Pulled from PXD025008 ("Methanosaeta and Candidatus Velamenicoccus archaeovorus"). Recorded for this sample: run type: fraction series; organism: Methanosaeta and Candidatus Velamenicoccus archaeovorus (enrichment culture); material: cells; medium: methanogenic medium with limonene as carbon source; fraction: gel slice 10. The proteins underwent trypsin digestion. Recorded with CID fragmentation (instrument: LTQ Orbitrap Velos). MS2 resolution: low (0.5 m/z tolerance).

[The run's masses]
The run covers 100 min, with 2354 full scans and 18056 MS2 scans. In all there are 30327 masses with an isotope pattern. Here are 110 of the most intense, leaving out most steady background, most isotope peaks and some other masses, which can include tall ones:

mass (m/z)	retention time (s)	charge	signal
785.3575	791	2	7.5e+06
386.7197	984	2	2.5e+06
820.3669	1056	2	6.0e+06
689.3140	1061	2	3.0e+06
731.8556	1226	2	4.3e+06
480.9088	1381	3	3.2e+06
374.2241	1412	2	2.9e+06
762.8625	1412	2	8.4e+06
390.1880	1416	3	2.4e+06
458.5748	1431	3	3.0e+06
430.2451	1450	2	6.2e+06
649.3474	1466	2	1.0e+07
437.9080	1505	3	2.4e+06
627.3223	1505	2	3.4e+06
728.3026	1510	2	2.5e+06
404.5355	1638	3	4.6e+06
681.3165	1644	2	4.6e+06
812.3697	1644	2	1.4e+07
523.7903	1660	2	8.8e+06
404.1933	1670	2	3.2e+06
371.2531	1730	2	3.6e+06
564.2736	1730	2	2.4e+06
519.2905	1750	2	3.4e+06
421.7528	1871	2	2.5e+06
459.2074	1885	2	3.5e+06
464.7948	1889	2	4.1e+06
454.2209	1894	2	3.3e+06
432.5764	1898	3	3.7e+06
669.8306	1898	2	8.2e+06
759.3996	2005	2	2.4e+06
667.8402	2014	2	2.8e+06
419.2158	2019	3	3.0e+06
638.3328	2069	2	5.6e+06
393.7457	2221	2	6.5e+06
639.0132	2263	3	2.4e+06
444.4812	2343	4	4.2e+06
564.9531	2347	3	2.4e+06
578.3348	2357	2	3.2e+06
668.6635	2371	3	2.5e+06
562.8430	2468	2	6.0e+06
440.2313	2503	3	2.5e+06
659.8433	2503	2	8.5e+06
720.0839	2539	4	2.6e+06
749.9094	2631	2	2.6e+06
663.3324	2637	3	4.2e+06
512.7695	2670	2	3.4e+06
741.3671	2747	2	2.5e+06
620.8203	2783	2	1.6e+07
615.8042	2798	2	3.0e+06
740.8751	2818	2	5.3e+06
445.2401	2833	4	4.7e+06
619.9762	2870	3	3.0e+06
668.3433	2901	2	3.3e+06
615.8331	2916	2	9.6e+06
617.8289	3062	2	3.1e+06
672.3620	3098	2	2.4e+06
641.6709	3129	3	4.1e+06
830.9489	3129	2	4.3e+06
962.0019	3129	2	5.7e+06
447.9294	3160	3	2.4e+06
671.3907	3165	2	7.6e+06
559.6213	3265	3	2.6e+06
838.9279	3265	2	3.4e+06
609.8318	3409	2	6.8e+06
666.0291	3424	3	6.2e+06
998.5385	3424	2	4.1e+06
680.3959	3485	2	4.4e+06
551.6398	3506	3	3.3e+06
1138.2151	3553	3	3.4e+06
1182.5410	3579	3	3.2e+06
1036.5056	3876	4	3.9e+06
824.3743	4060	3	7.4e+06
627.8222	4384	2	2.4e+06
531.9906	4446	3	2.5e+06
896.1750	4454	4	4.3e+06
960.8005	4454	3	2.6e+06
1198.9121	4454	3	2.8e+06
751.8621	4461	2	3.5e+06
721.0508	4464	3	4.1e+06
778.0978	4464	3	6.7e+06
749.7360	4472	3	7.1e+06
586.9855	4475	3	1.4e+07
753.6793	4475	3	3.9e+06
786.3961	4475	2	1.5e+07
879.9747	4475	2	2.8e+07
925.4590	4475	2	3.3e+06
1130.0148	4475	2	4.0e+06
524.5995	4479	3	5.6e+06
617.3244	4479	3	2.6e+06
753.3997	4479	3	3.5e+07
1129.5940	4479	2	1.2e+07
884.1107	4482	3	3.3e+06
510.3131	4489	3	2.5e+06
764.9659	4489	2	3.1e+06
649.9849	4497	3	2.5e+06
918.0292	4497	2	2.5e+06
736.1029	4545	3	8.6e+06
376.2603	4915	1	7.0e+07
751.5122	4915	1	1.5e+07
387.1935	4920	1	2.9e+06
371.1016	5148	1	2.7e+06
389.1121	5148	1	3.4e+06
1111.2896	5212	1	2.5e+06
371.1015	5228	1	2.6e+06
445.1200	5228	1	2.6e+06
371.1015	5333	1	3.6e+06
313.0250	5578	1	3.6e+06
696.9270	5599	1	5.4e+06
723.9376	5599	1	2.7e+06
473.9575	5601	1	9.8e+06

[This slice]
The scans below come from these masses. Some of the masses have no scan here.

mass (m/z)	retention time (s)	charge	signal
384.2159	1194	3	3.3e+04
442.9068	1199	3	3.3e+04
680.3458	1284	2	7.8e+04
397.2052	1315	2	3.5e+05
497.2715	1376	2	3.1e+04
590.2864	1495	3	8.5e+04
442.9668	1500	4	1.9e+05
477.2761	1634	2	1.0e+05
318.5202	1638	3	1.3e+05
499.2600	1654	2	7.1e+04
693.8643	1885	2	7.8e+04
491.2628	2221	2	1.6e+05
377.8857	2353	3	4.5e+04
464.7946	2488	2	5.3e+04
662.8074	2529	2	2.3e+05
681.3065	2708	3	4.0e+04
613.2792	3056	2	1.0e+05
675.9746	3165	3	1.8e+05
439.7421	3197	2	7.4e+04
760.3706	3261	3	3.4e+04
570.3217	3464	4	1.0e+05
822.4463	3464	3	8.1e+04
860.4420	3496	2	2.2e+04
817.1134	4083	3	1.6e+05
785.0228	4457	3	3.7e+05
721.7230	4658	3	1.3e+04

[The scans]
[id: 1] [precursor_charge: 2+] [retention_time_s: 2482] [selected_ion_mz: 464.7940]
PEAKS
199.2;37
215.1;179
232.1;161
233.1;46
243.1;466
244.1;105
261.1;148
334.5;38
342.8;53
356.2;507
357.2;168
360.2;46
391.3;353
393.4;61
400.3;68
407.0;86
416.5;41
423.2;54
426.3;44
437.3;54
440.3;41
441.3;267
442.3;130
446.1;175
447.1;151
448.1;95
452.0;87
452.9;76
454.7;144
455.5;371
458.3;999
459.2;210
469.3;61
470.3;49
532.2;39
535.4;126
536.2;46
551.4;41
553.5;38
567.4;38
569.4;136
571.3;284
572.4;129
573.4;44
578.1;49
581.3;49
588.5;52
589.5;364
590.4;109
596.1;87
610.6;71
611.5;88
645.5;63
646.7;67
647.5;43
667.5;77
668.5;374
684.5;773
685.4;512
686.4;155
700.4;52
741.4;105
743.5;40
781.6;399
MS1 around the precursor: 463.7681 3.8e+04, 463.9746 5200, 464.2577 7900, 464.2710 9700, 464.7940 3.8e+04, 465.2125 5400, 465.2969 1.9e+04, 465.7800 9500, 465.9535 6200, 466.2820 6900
Candidate sequences:
  DLKLVVNK (99%)
What each peak is: 243.1 is y2-18, 261.1 is y2, 357.2 is b3, 360.2 is y3, 441.3 is y4-18, 455.5 is p-18(2+), 470.3 is b4, 551.4 is b5-18, 569.4 is b5, 572.4 is y5, 573.4 is y5 iso1, 668.5 is b6

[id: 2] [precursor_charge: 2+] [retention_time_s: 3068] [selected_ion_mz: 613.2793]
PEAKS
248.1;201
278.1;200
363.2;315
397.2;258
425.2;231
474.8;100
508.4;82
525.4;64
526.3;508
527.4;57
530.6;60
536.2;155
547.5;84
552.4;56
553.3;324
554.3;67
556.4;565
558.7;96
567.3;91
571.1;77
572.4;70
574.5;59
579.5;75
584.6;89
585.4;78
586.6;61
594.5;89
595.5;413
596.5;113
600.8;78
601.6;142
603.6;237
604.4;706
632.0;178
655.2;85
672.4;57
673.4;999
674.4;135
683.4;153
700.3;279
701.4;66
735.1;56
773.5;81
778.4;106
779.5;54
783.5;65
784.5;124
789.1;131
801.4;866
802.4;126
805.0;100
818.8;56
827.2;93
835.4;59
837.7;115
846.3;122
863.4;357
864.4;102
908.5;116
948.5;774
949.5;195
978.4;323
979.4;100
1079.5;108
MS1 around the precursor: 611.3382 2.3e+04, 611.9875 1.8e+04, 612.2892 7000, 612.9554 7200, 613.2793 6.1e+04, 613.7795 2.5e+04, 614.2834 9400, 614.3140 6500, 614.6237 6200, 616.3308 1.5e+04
Candidate sequences:
  GGYFQFYDTK (99%)
What each peak is: 248.1 is y2, 278.1 is b3, 363.2 is y3, 397.2 is a4, 425.2 is b4, 474.8 is y7(2+), 508.4 is y4-18, 526.3 is y4, 527.4 is y4 iso1, 536.2 is b5-17, 553.3 is b5, 554.3 is b5 iso1, 556.4 is y8(2+), 604.4 is p-18(2+), 672.4 is a6, 673.4 is y5, 674.4 is y5 iso1, 683.4 is b6-17, 700.3 is b6, 701.4 is b6 iso1, 783.5 is y6-18, 801.4 is y6, 802.4 is y6 iso1, 835.4 is a7, 846.3 is b7-17, 863.4 is b7, 864.4 is b7 iso1, 948.5 is y7, 949.5 is y7 iso1, 978.4 is b8, 979.4 is b8 iso1, 1079.5 is b9

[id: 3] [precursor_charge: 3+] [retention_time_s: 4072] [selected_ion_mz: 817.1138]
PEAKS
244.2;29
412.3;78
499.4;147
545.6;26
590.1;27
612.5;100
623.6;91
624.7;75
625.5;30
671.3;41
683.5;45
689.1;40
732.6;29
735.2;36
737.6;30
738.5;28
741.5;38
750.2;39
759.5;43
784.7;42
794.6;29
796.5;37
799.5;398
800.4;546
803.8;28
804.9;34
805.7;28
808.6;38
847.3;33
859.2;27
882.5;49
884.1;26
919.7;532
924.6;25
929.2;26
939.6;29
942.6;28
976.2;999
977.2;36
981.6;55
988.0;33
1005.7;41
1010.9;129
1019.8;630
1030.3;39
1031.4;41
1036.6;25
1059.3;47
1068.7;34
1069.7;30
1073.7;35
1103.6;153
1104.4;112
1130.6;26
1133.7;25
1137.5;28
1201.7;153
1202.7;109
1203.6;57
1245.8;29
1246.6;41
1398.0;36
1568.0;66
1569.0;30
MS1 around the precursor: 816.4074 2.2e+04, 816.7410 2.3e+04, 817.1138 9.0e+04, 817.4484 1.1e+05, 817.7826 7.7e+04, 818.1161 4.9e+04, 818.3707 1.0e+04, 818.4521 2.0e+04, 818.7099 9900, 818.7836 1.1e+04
Candidate sequences:
  AVGYPVQNLMQPVAVAQAISPAPK (90%)
What each peak is: 244.2 is y2, 412.3 is y4, 499.4 is y5, 612.5 is y6, 683.5 is y7, 689.1 is y14(2+), 735.2 is b14(2+), 784.7 is b15(2+), 794.6 is y8-17, 882.5 is y9, 884.1 is b17(2+), 919.7 is b18(2+), 924.6 is b9-18, 942.6 is b9, 976.2 is b19(2+), 1010.9 is b20-18(2+), 1019.8 is b20(2+), 1030.3 is y20(2+), 1059.3 is b21-18(2+), 1073.7 is b10, 1103.6 is b22(2+), 1201.7 is b11, 1202.7 is b11 iso1, 1398.0 is b13, 1568.0 is b15, 1569.0 is b15 iso1

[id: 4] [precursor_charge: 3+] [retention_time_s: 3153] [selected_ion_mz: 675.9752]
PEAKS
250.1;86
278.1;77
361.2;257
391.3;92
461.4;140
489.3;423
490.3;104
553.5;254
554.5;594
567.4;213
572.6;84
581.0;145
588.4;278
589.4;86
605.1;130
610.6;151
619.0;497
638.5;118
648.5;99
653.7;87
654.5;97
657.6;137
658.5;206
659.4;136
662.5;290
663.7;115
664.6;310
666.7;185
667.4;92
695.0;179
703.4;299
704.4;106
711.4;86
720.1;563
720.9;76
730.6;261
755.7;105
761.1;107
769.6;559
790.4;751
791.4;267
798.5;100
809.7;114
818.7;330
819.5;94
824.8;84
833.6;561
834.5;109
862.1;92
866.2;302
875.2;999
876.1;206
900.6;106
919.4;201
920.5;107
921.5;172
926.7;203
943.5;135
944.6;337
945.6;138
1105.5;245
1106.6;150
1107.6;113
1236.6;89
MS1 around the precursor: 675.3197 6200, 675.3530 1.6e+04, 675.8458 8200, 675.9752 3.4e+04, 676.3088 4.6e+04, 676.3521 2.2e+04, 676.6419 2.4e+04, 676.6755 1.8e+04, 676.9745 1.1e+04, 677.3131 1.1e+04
Candidate sequences:
  NYIVHYEWMSDVQGER (99%)
What each peak is: 250.1 is a2, 278.1 is b2, 361.2 is y3, 391.3 is b3, 461.4 is y8(2+), 489.3 is y4, 553.5 is b8(2+), 554.5 is y9(2+), 588.4 is y5, 589.4 is y5 iso1, 619.0 is b9(2+) or y10(2+), 662.5 is b10(2+), 703.4 is y6, 704.4 is y6 iso1, 720.1 is b11(2+), 769.6 is b12(2+), 790.4 is y7 or b6, 818.7 is y13(2+), 833.6 is b13(2+), 862.1 is b14(2+), 875.2 is y14(2+), 919.4 is b7, 920.5 is b7 iso1, 921.5 is y8, 926.7 is b15(2+), 1105.5 is b8, 1106.6 is b8 iso1, 1236.6 is y10 or b9

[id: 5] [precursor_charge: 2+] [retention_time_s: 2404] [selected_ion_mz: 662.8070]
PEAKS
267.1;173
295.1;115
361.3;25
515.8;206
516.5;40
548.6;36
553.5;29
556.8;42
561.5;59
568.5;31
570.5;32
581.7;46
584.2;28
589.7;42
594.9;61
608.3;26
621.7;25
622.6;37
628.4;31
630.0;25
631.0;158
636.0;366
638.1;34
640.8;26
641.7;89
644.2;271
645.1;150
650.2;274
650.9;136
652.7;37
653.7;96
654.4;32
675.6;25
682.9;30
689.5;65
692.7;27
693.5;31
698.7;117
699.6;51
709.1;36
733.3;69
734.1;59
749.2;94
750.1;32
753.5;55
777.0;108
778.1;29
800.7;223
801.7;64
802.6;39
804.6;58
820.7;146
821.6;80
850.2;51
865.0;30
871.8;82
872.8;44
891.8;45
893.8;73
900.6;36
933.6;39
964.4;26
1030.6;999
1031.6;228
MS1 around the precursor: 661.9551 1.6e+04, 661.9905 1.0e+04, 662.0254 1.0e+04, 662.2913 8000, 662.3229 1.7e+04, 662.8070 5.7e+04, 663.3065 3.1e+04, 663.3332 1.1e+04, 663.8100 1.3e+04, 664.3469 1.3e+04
Candidate sequences:
  M[+15.9949]FPEDQAETLK (99%)
What each peak is: 267.1 is a2, 295.1 is b2, 361.3 is y3, 515.8 is y9(2+), 636.0 is b5, 653.7 is p-18(2+), 689.5 is y6, 933.6 is y8, 964.4 is b8, 1030.6 is y9, 1031.6 is y9 iso1

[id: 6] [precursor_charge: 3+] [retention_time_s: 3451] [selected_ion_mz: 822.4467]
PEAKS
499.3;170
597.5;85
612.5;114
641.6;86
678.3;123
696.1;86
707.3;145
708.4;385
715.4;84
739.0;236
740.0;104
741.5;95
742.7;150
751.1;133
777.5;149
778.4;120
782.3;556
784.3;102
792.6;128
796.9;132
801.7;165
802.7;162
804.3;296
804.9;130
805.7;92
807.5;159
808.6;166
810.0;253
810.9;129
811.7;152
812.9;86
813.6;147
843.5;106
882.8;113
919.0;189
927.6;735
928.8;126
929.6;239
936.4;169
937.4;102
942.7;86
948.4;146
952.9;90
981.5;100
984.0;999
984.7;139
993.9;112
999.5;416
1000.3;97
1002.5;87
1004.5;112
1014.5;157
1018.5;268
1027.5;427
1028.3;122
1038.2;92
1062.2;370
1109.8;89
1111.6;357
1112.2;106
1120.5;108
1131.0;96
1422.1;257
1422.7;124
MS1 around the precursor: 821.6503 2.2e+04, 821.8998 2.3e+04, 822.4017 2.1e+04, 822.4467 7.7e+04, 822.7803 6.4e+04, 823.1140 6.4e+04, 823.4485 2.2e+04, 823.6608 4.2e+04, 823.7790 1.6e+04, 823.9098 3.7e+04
Against scan 3, this peptide measures about 16.00 Da heavier. Shared peaks include that scan's y5 and y6. Shifted by that mass, divided by the ion's charge: scan 3's b15(2+) to 792.6, b18(2+) to 927.6, b19(2+) to 984.0, b20(2+) to 1027.5, b22(2+) to 1111.6.
Candidate sequences:
  AVGYPVQNLM[+15.9949]QPVAVAQAISPAPK (90%)
What each peak is: 499.3 is y5, 612.5 is y6, 707.3 is b13(2+), 715.4 is b7, 792.6 is b15(2+), 927.6 is b18(2+), 981.5 is y10, 984.0 is b19(2+), 1027.5 is b20(2+), 1038.2 is y20(2+), 1111.6 is b22(2+)

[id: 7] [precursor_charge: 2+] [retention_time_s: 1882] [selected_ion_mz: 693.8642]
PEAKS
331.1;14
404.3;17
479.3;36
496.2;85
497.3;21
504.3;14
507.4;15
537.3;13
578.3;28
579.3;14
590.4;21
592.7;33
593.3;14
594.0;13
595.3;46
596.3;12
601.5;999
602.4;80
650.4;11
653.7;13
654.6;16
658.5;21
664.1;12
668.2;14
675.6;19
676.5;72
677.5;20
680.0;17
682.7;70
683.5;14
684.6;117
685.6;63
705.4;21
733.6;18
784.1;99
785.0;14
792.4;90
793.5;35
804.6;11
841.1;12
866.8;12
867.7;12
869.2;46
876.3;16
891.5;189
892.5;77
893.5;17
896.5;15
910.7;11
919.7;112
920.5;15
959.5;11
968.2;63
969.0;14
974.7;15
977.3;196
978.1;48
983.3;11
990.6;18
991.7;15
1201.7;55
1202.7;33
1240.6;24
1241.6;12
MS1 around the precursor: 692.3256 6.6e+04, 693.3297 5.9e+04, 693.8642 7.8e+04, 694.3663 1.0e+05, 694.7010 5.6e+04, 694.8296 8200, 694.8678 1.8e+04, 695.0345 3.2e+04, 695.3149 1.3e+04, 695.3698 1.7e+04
Candidate sequences:
  ANPNVVSDSVSAVK (99%)
What each peak is: 479.3 is b5-17, 496.2 is b5, 497.3 is b5 iso1, 578.3 is b6-17, 579.3 is b6-17 iso1, 590.4 is y6, 595.3 is b6, 596.3 is b6 iso1, 601.5 is y12(2+), 658.5 is y13(2+), 684.6 is p-18(2+), 705.4 is y7, 792.4 is y8, 793.5 is y8 iso1, 891.5 is y9, 892.5 is y9 iso1, 1201.7 is y12, 1202.7 is y12 iso1, 1240.6 is b13, 1241.6 is b13 iso1

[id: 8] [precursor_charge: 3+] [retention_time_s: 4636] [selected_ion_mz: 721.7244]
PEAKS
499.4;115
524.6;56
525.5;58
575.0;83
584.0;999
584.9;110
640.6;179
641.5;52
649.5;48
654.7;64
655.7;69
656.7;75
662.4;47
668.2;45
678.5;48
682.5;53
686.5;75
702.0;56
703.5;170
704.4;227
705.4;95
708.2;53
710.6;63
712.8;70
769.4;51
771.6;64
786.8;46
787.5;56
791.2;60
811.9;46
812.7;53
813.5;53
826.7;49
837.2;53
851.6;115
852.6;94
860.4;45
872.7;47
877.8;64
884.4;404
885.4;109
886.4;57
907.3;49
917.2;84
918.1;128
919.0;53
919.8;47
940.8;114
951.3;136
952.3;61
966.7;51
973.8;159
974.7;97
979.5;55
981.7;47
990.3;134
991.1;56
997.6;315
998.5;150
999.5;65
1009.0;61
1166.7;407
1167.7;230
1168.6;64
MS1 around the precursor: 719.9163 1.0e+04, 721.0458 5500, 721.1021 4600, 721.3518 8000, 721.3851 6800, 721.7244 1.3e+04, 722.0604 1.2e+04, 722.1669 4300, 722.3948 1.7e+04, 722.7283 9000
Candidate sequences:
  ALVLDAGMIIPSMMEFILAK (90%)
What each peak is: 499.4 is b10(2+), 575.0 is y10-18(2+), 584.0 is y10(2+), 640.6 is y11(2+) or b7, 703.5 is y6-17, 771.6 is b8, 826.7 is y15(2+), 851.6 is y7, 884.4 is b9 or y16(2+), 917.2 is b17(2+), 940.8 is y17(2+), 973.8 is b18(2+), 990.3 is y18(2+), 997.6 is b10, 998.5 is b10 iso1, 1166.7 is y10, 1167.7 is y10 iso1

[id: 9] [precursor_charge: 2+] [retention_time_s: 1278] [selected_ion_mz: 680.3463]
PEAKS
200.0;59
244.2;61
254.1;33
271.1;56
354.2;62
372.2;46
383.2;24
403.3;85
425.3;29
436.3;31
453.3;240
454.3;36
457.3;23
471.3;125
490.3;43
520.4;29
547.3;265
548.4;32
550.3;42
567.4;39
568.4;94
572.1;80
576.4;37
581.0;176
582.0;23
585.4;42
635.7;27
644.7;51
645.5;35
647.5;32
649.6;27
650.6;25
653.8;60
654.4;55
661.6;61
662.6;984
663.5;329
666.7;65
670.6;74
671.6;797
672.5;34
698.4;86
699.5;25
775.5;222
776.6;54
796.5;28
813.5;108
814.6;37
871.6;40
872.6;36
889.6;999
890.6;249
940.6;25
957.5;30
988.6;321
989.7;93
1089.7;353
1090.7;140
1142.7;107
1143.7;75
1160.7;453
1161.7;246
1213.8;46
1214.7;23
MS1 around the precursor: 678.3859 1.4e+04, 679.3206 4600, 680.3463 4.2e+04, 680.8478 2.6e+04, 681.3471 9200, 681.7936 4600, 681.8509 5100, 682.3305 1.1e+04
Candidate sequences:
  AQATVNLDGSGQAK (99%)
What each peak is: 271.1 is b3, 354.2 is b4-18, 372.2 is b4, 403.3 is y4, 453.3 is b5-18, 471.3 is b5, 490.3 is y5, 547.3 is y6, 548.4 is y6 iso1, 567.4 is b6-18, 568.4 is b6-17, 581.0 is y12(2+), 585.4 is b6, 662.6 is y7, 663.5 is y7 iso1, 671.6 is p-18(2+), 698.4 is b7, 699.5 is b7 iso1, 775.5 is y8, 776.6 is y8 iso1, 796.5 is b8-17, 813.5 is b8, 814.6 is b8 iso1, 871.6 is y9-18, 889.6 is y9, 890.6 is y9 iso1, 940.6 is b10-17, 957.5 is b10, 988.6 is y10, 989.7 is y10 iso1, 1089.7 is y11, 1090.7 is y11 iso1, 1142.7 is b12, 1160.7 is y12, 1161.7 is y12 iso1, 1213.8 is b13, 1214.7 is b13 iso1

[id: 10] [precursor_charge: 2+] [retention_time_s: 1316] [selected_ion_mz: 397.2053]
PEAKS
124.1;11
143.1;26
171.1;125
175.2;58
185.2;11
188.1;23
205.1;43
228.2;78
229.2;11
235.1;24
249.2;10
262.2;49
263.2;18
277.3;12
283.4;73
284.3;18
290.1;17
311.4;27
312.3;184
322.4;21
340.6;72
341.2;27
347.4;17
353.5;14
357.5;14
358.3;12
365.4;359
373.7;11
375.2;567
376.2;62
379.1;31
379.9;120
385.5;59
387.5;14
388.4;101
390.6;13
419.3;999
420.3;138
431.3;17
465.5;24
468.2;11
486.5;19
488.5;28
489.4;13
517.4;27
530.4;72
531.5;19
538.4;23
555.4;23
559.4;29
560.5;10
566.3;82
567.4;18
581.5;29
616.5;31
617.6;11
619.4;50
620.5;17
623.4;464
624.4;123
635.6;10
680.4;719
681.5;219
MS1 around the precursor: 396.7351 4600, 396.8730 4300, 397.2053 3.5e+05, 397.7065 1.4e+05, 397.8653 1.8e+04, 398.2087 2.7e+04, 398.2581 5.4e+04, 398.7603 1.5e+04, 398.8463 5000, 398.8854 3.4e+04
Candidate sequences:
  LGGM[+15.9949]PFR (99%)
What each peak is: 143.1 is a2, 171.1 is b2, 175.2 is y1, 228.2 is b3, 312.3 is y5(2+), 322.4 is y2, 375.2 is b4, 376.2 is b4 iso1, 388.4 is p-18(2+), 419.3 is y3, 420.3 is y3 iso1, 566.3 is y4, 567.4 is y4 iso1, 619.4 is b6, 620.5 is b6 iso1, 623.4 is y5, 624.4 is y5 iso1, 680.4 is y6, 681.5 is y6 iso1

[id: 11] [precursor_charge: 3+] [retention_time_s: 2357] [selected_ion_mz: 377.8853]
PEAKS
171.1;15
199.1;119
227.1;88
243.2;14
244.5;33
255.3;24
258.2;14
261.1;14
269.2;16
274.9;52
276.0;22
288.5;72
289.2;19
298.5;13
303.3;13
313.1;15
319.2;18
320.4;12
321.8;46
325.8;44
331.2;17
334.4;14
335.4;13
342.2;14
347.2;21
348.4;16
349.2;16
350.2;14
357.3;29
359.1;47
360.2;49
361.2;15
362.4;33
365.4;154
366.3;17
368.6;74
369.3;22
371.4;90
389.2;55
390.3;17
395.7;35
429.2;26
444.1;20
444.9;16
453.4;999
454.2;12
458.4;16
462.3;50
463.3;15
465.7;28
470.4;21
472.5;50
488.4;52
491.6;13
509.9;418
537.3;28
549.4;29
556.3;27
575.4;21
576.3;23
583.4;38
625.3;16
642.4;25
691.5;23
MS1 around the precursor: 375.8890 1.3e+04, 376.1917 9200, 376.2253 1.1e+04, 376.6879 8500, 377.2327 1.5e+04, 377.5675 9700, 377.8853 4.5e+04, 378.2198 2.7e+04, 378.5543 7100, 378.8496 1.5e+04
Candidate sequences:
  ILDVDFGKPK (90%)
What each peak is: 199.1 is a2, 227.1 is b2, 395.7 is y7(2+), 429.2 is y4, 453.4 is y8(2+), 509.9 is y9(2+), 556.3 is b5, 576.3 is y5, 691.5 is y6

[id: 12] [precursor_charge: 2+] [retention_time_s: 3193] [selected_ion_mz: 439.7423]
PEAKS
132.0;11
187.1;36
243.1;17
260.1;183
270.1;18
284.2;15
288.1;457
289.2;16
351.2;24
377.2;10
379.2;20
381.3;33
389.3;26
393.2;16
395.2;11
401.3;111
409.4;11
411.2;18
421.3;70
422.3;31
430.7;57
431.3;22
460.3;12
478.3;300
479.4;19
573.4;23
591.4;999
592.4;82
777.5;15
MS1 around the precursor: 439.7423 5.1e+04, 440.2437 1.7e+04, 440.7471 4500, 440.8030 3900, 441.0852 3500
Candidate sequences:
  TWLPFSK (85%)
  none of these (15%)
What each peak is: 260.1 is a2, 288.1 is b2, 381.3 is y3, 389.3 is y6(2+), 401.3 is b3, 430.7 is p-18(2+), 478.3 is y4, 479.4 is y4 iso1, 573.4 is y5-18, 591.4 is y5, 592.4 is y5 iso1

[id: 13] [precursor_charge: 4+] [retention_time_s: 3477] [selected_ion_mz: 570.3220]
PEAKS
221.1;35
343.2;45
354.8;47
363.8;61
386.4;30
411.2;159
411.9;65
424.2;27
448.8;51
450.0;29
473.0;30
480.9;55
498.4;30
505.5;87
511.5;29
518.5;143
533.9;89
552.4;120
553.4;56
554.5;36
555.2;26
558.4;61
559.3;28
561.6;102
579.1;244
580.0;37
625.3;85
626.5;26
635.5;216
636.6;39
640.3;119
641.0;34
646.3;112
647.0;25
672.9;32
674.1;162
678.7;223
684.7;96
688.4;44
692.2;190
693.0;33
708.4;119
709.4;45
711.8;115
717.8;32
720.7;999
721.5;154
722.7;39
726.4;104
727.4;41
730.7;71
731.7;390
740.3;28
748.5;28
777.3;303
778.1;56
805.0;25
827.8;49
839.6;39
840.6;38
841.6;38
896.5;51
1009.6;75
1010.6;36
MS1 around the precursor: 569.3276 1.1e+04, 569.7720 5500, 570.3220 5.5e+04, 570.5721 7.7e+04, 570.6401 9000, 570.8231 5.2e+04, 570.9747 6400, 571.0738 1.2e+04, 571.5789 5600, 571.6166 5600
Candidate sequences:
  AGVDPNATLGLLPDAEIDKLKK (99%)
What each peak is: 343.2 is b4, 505.5 is b11(2+), 518.5 is y14(3+), 552.4 is y15(3+), 579.1 is y10(2+), 625.3 is b7, 626.5 is b7 iso1, 635.5 is y11(2+), 646.3 is y18(3+), 684.7 is y19(3+), 692.2 is y12(2+), 708.4 is b8-18, 720.7 is y13(2+), 726.4 is b8, 727.4 is b8 iso1, 777.3 is y14(2+), 839.6 is b9, 896.5 is b10, 1009.6 is b11, 1010.6 is b11 iso1

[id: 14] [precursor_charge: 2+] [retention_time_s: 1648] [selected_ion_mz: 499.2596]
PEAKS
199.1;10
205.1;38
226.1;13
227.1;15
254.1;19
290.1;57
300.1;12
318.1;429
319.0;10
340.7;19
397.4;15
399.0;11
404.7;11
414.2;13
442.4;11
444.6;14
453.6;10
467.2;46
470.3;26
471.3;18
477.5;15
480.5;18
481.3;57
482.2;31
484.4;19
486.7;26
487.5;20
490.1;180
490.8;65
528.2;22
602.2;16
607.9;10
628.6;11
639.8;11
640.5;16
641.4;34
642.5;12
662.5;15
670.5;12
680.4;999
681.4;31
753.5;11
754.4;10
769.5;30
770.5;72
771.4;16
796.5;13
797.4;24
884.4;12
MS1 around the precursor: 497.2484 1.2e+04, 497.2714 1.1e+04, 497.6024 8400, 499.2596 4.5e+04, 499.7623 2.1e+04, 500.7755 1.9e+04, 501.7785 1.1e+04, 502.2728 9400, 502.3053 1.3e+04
Candidate sequences:
  M[+15.9949]GIPIAATAH (99%)
What each peak is: 205.1 is b2, 290.1 is a3, 318.1 is b3, 470.3 is y5, 490.1 is p-18(2+), 528.2 is b5, 680.4 is y7, 681.4 is y7 iso1

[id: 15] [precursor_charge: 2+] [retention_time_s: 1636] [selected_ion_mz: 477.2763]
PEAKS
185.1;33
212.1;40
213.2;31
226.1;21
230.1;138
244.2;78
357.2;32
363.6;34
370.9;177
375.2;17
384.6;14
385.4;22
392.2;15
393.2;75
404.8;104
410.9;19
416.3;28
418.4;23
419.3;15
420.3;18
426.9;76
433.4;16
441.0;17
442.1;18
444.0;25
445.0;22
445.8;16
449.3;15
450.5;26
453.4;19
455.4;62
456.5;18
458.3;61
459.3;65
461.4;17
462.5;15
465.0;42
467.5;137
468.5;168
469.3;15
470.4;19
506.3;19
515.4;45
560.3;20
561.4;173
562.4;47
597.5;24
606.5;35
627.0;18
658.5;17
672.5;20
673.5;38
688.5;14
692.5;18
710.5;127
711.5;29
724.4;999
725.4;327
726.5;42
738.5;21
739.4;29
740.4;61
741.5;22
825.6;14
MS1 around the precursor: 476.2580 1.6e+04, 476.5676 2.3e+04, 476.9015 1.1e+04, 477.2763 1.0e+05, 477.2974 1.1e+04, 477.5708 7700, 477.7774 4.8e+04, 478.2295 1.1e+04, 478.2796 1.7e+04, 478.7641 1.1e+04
Candidate sequences:
  TKYGFLPK (99%)
What each peak is: 212.1 is b2-18, 230.1 is b2, 244.2 is y2, 357.2 is y3, 393.2 is b3, 426.9 is y7(2+), 468.5 is p-18(2+), 561.4 is y5, 562.4 is y5 iso1, 710.5 is b6, 711.5 is b6 iso1, 724.4 is y6, 725.4 is y6 iso1

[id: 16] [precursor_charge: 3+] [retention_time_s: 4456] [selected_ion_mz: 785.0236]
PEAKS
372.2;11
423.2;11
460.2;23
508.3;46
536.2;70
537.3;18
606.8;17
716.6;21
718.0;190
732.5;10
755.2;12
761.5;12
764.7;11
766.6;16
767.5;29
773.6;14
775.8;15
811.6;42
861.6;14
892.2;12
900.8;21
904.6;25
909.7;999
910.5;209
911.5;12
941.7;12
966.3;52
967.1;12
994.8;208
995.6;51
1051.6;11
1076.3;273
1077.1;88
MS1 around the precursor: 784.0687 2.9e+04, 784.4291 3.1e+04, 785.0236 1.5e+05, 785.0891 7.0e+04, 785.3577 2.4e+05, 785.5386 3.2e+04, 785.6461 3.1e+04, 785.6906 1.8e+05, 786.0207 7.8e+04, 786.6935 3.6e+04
Candidate sequences:
  AMYGLPVGGGFHN[+0.9840]GASAWDWMK (45%)
  none of these (55%)
What each peak is: 508.3 is a5, 536.2 is b5, 537.3 is b5 iso1, 718.0 is y20(3+), 811.6 is y15(2+), 909.7 is y17(2+), 966.3 is y18(2+), 994.8 is y19(2+), 1076.3 is y20(2+)

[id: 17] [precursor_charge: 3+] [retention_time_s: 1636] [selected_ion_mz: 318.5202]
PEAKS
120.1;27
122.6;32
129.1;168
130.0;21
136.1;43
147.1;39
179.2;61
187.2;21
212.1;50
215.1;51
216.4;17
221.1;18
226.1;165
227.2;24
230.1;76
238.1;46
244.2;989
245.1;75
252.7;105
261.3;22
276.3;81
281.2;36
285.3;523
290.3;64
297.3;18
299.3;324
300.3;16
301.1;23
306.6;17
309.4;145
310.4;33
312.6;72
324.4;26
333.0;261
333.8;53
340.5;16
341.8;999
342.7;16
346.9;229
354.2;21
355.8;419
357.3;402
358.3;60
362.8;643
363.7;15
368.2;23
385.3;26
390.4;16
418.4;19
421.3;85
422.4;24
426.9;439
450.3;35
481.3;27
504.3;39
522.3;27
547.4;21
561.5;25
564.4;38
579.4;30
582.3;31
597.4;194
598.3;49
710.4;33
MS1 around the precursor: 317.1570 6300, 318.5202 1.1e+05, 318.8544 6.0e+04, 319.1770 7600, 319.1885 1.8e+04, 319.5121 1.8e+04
The same neutral mass as scan 15, in a different charge state and at about the same time. Recurring here: scan 15's b2, b6, y2, y3, y5 and y7(2+).
Candidate sequences:
  TKYGFLPK (99%)
What each peak is: 120.1 is imm F, 129.1 is y1-18, 136.1 is imm Y, 147.1 is y1, 230.1 is b2, 244.2 is y2, 252.7 is y4(2+), 281.2 is y5(2+), 285.3 is y7(3+), 299.3 is b5(2+), 346.9 is b6-18(2+), 355.8 is b6(2+), 357.3 is y3, 358.3 is y3 iso1, 362.8 is y6(2+), 426.9 is y7(2+), 450.3 is b4, 504.3 is y4, 561.5 is y5, 597.4 is b5, 598.3 is b5 iso1, 710.4 is b6

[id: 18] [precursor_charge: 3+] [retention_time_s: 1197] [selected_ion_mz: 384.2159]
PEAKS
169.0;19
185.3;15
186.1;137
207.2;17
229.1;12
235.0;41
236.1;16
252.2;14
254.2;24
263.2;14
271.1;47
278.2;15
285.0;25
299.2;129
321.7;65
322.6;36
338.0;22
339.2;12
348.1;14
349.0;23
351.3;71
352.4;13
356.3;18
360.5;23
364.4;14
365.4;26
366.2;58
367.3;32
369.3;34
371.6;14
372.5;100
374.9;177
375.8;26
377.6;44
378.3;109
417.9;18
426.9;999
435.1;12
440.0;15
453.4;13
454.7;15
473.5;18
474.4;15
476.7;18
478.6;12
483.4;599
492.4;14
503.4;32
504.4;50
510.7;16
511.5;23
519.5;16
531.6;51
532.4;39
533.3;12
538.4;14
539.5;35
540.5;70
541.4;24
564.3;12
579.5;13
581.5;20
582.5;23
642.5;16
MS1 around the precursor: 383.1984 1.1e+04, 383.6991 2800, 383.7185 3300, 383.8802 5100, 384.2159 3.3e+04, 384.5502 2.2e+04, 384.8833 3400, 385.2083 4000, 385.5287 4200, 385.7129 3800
Candidate sequences:
  ANLPITAHASR (95%)
What each peak is: 186.1 is b2, 299.2 is b3, 321.7 is y6(2+), 426.9 is y8(2+), 483.4 is y9(2+), 540.5 is y10(2+)

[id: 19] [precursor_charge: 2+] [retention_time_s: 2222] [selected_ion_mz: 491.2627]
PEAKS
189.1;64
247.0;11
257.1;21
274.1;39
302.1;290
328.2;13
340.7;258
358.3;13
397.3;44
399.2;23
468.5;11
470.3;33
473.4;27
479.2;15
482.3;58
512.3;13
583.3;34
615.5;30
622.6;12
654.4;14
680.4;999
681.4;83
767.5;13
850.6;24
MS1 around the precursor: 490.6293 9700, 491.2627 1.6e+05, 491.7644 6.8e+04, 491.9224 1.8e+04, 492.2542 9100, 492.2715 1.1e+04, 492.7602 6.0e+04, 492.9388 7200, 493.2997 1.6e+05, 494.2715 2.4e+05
Relative to scan 14, this peptide measures about 15.99 Da lighter. Shared peaks include scan 14's y5 and y7. Shifted by that mass: that scan's b2 to 189.1, b3 to 302.1, b5 to 512.3.
Candidate sequences:
  MGIPIAATAH (99%)
What each peak is: 189.1 is b2, 274.1 is a3, 302.1 is b3, 328.2 is y3, 340.7 is y7(2+), 397.3 is y8(2+), 470.3 is y5, 482.3 is p-18(2+), 512.3 is b5, 654.4 is b7, 680.4 is y7, 681.4 is y7 iso1, 850.6 is y9

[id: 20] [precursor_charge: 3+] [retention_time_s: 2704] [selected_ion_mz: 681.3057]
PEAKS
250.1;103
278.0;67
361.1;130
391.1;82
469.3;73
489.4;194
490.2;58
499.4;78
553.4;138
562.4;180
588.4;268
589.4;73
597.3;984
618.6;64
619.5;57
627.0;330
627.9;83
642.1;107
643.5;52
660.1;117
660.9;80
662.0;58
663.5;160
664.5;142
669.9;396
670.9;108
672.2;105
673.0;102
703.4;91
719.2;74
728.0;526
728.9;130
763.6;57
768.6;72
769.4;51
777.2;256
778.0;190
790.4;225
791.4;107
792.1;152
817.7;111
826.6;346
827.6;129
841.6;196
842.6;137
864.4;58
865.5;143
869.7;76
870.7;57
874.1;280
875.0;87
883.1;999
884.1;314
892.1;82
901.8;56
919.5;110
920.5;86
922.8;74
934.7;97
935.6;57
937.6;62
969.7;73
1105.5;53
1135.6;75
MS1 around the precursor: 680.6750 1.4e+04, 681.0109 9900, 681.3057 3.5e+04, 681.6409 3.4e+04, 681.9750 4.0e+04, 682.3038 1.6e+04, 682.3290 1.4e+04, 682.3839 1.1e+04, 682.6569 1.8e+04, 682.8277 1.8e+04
Against scan 4, the neutral mass is about 15.99 Da heavier. Recurring here: that scan's b2, b3, b7, b8, y3, y4, y5 and y6. Shifted by that mass, divided by the ion's charge: scan 4's b11(2+) to 728.0, b13(2+) to 841.6, b15(2+) to 934.7, y8 to 937.6, y8(2+) to 469.3.
Candidate sequences:
  NYIVHYEWM[+15.9949]SDVQGER (99%)
What each peak is: 250.1 is a2, 278.0 is b2, 361.1 is y3, 391.1 is b3, 469.3 is y8(2+), 489.4 is y4, 553.4 is b8(2+) or y9-18(2+), 562.4 is y9(2+), 588.4 is y5, 589.4 is y5 iso1, 627.0 is b9(2+) or y10(2+), 643.5 is y15(3+), 703.4 is y6, 728.0 is b11(2+), 777.2 is y12(2+) or b12(2+), 790.4 is y7 or b6, 826.6 is y13(2+), 841.6 is b13(2+), 874.1 is y14-18(2+), 883.1 is y14(2+), 919.5 is b7, 934.7 is b15(2+), 937.6 is y8, 1105.5 is b8

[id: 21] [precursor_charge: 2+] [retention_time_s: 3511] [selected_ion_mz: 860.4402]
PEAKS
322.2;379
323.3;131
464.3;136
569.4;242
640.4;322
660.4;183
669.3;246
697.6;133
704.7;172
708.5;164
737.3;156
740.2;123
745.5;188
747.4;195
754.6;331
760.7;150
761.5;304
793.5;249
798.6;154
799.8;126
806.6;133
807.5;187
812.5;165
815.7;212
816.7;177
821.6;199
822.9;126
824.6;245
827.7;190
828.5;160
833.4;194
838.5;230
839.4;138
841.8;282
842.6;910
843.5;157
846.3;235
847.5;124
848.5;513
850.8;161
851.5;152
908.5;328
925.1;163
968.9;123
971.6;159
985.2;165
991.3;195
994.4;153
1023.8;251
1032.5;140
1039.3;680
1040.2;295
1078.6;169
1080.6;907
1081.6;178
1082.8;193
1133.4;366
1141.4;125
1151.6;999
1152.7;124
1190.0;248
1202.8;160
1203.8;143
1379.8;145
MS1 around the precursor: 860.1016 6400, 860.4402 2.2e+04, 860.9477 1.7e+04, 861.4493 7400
Candidate sequences:
  IVQDIAGDSIDEGFLK (99%)
What each peak is: 464.3 is y4, 569.4 is b5, 640.4 is b6, 708.5 is y6, 754.6 is y14(2+), 812.5 is b8, 821.6 is y7, 851.5 is p-18(2+), 908.5 is y8, 1080.6 is y10, 1081.6 is y10 iso1, 1151.6 is y11, 1152.7 is y11 iso1, 1379.8 is y13

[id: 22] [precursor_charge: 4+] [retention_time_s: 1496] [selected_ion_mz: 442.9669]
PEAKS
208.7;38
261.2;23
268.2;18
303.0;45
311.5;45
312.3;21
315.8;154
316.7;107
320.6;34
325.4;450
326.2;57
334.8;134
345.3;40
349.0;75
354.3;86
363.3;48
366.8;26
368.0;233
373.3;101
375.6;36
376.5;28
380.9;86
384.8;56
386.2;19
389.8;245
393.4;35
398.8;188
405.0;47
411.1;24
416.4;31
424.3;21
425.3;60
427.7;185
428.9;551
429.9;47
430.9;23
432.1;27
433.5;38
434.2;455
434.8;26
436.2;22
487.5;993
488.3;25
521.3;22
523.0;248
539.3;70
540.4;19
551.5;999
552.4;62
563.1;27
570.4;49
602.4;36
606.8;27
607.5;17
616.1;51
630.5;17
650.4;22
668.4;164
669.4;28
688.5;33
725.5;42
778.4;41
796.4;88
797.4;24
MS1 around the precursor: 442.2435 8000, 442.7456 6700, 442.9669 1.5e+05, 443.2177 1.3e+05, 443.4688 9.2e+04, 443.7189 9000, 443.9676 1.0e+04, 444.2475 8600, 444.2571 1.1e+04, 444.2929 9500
Candidate sequences:
  GDHAGTEGAVEDVDIKR (99%)
What each peak is: 315.8 is y5(2+), 325.4 is y8(3+), 334.8 is b7(2+), 354.3 is b8-18(2+), 368.0 is y10(3+), 373.3 is y6(2+), 389.8 is b9-18(2+), 398.8 is b9(2+), 416.4 is y3, 487.5 is y8(2+), 521.3 is b6-18, 523.0 is y9(2+), 539.3 is b6, 540.4 is b6 iso1, 551.5 is y10(2+), 630.5 is y5, 668.4 is b7, 669.4 is b7 iso1, 796.4 is b9, 797.4 is b9 iso1

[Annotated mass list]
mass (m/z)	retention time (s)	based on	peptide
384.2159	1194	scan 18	ANLPITAHASR
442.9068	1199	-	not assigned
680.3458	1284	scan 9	AQATVNLDGSGQAK
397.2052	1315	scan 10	LGGM[+15.9949]PFR
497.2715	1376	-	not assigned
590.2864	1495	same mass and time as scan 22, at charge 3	GDHAGTEGAVEDVDIKR
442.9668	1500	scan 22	GDHAGTEGAVEDVDIKR
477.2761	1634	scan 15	TKYGFLPK
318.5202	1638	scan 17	TKYGFLPK
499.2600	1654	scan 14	M[+15.9949]GIPIAATAH
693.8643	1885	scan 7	ANPNVVSDSVSAVK
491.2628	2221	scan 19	MGIPIAATAH
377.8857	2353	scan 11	ILDVDFGKPK
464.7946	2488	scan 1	DLKLVVNK
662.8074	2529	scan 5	M[+15.9949]FPEDQAETLK
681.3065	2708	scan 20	NYIVHYEWM[+15.9949]SDVQGER
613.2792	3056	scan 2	GGYFQFYDTK
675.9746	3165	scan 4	NYIVHYEWMSDVQGER
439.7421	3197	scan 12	TWLPFSK
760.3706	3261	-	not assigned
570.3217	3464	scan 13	AGVDPNATLGLLPDAEIDKLKK
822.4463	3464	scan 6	AVGYPVQNLM[+15.9949]QPVAVAQAISPAPK
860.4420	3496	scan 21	IVQDIAGDSIDEGFLK
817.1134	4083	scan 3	AVGYPVQNLMQPVAVAQAISPAPK
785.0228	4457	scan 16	AMYGLPVGGGFHN[+0.9840]GASAWDWMK (only a guess)
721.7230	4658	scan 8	ALVLDAGMIIPSMMEFILAK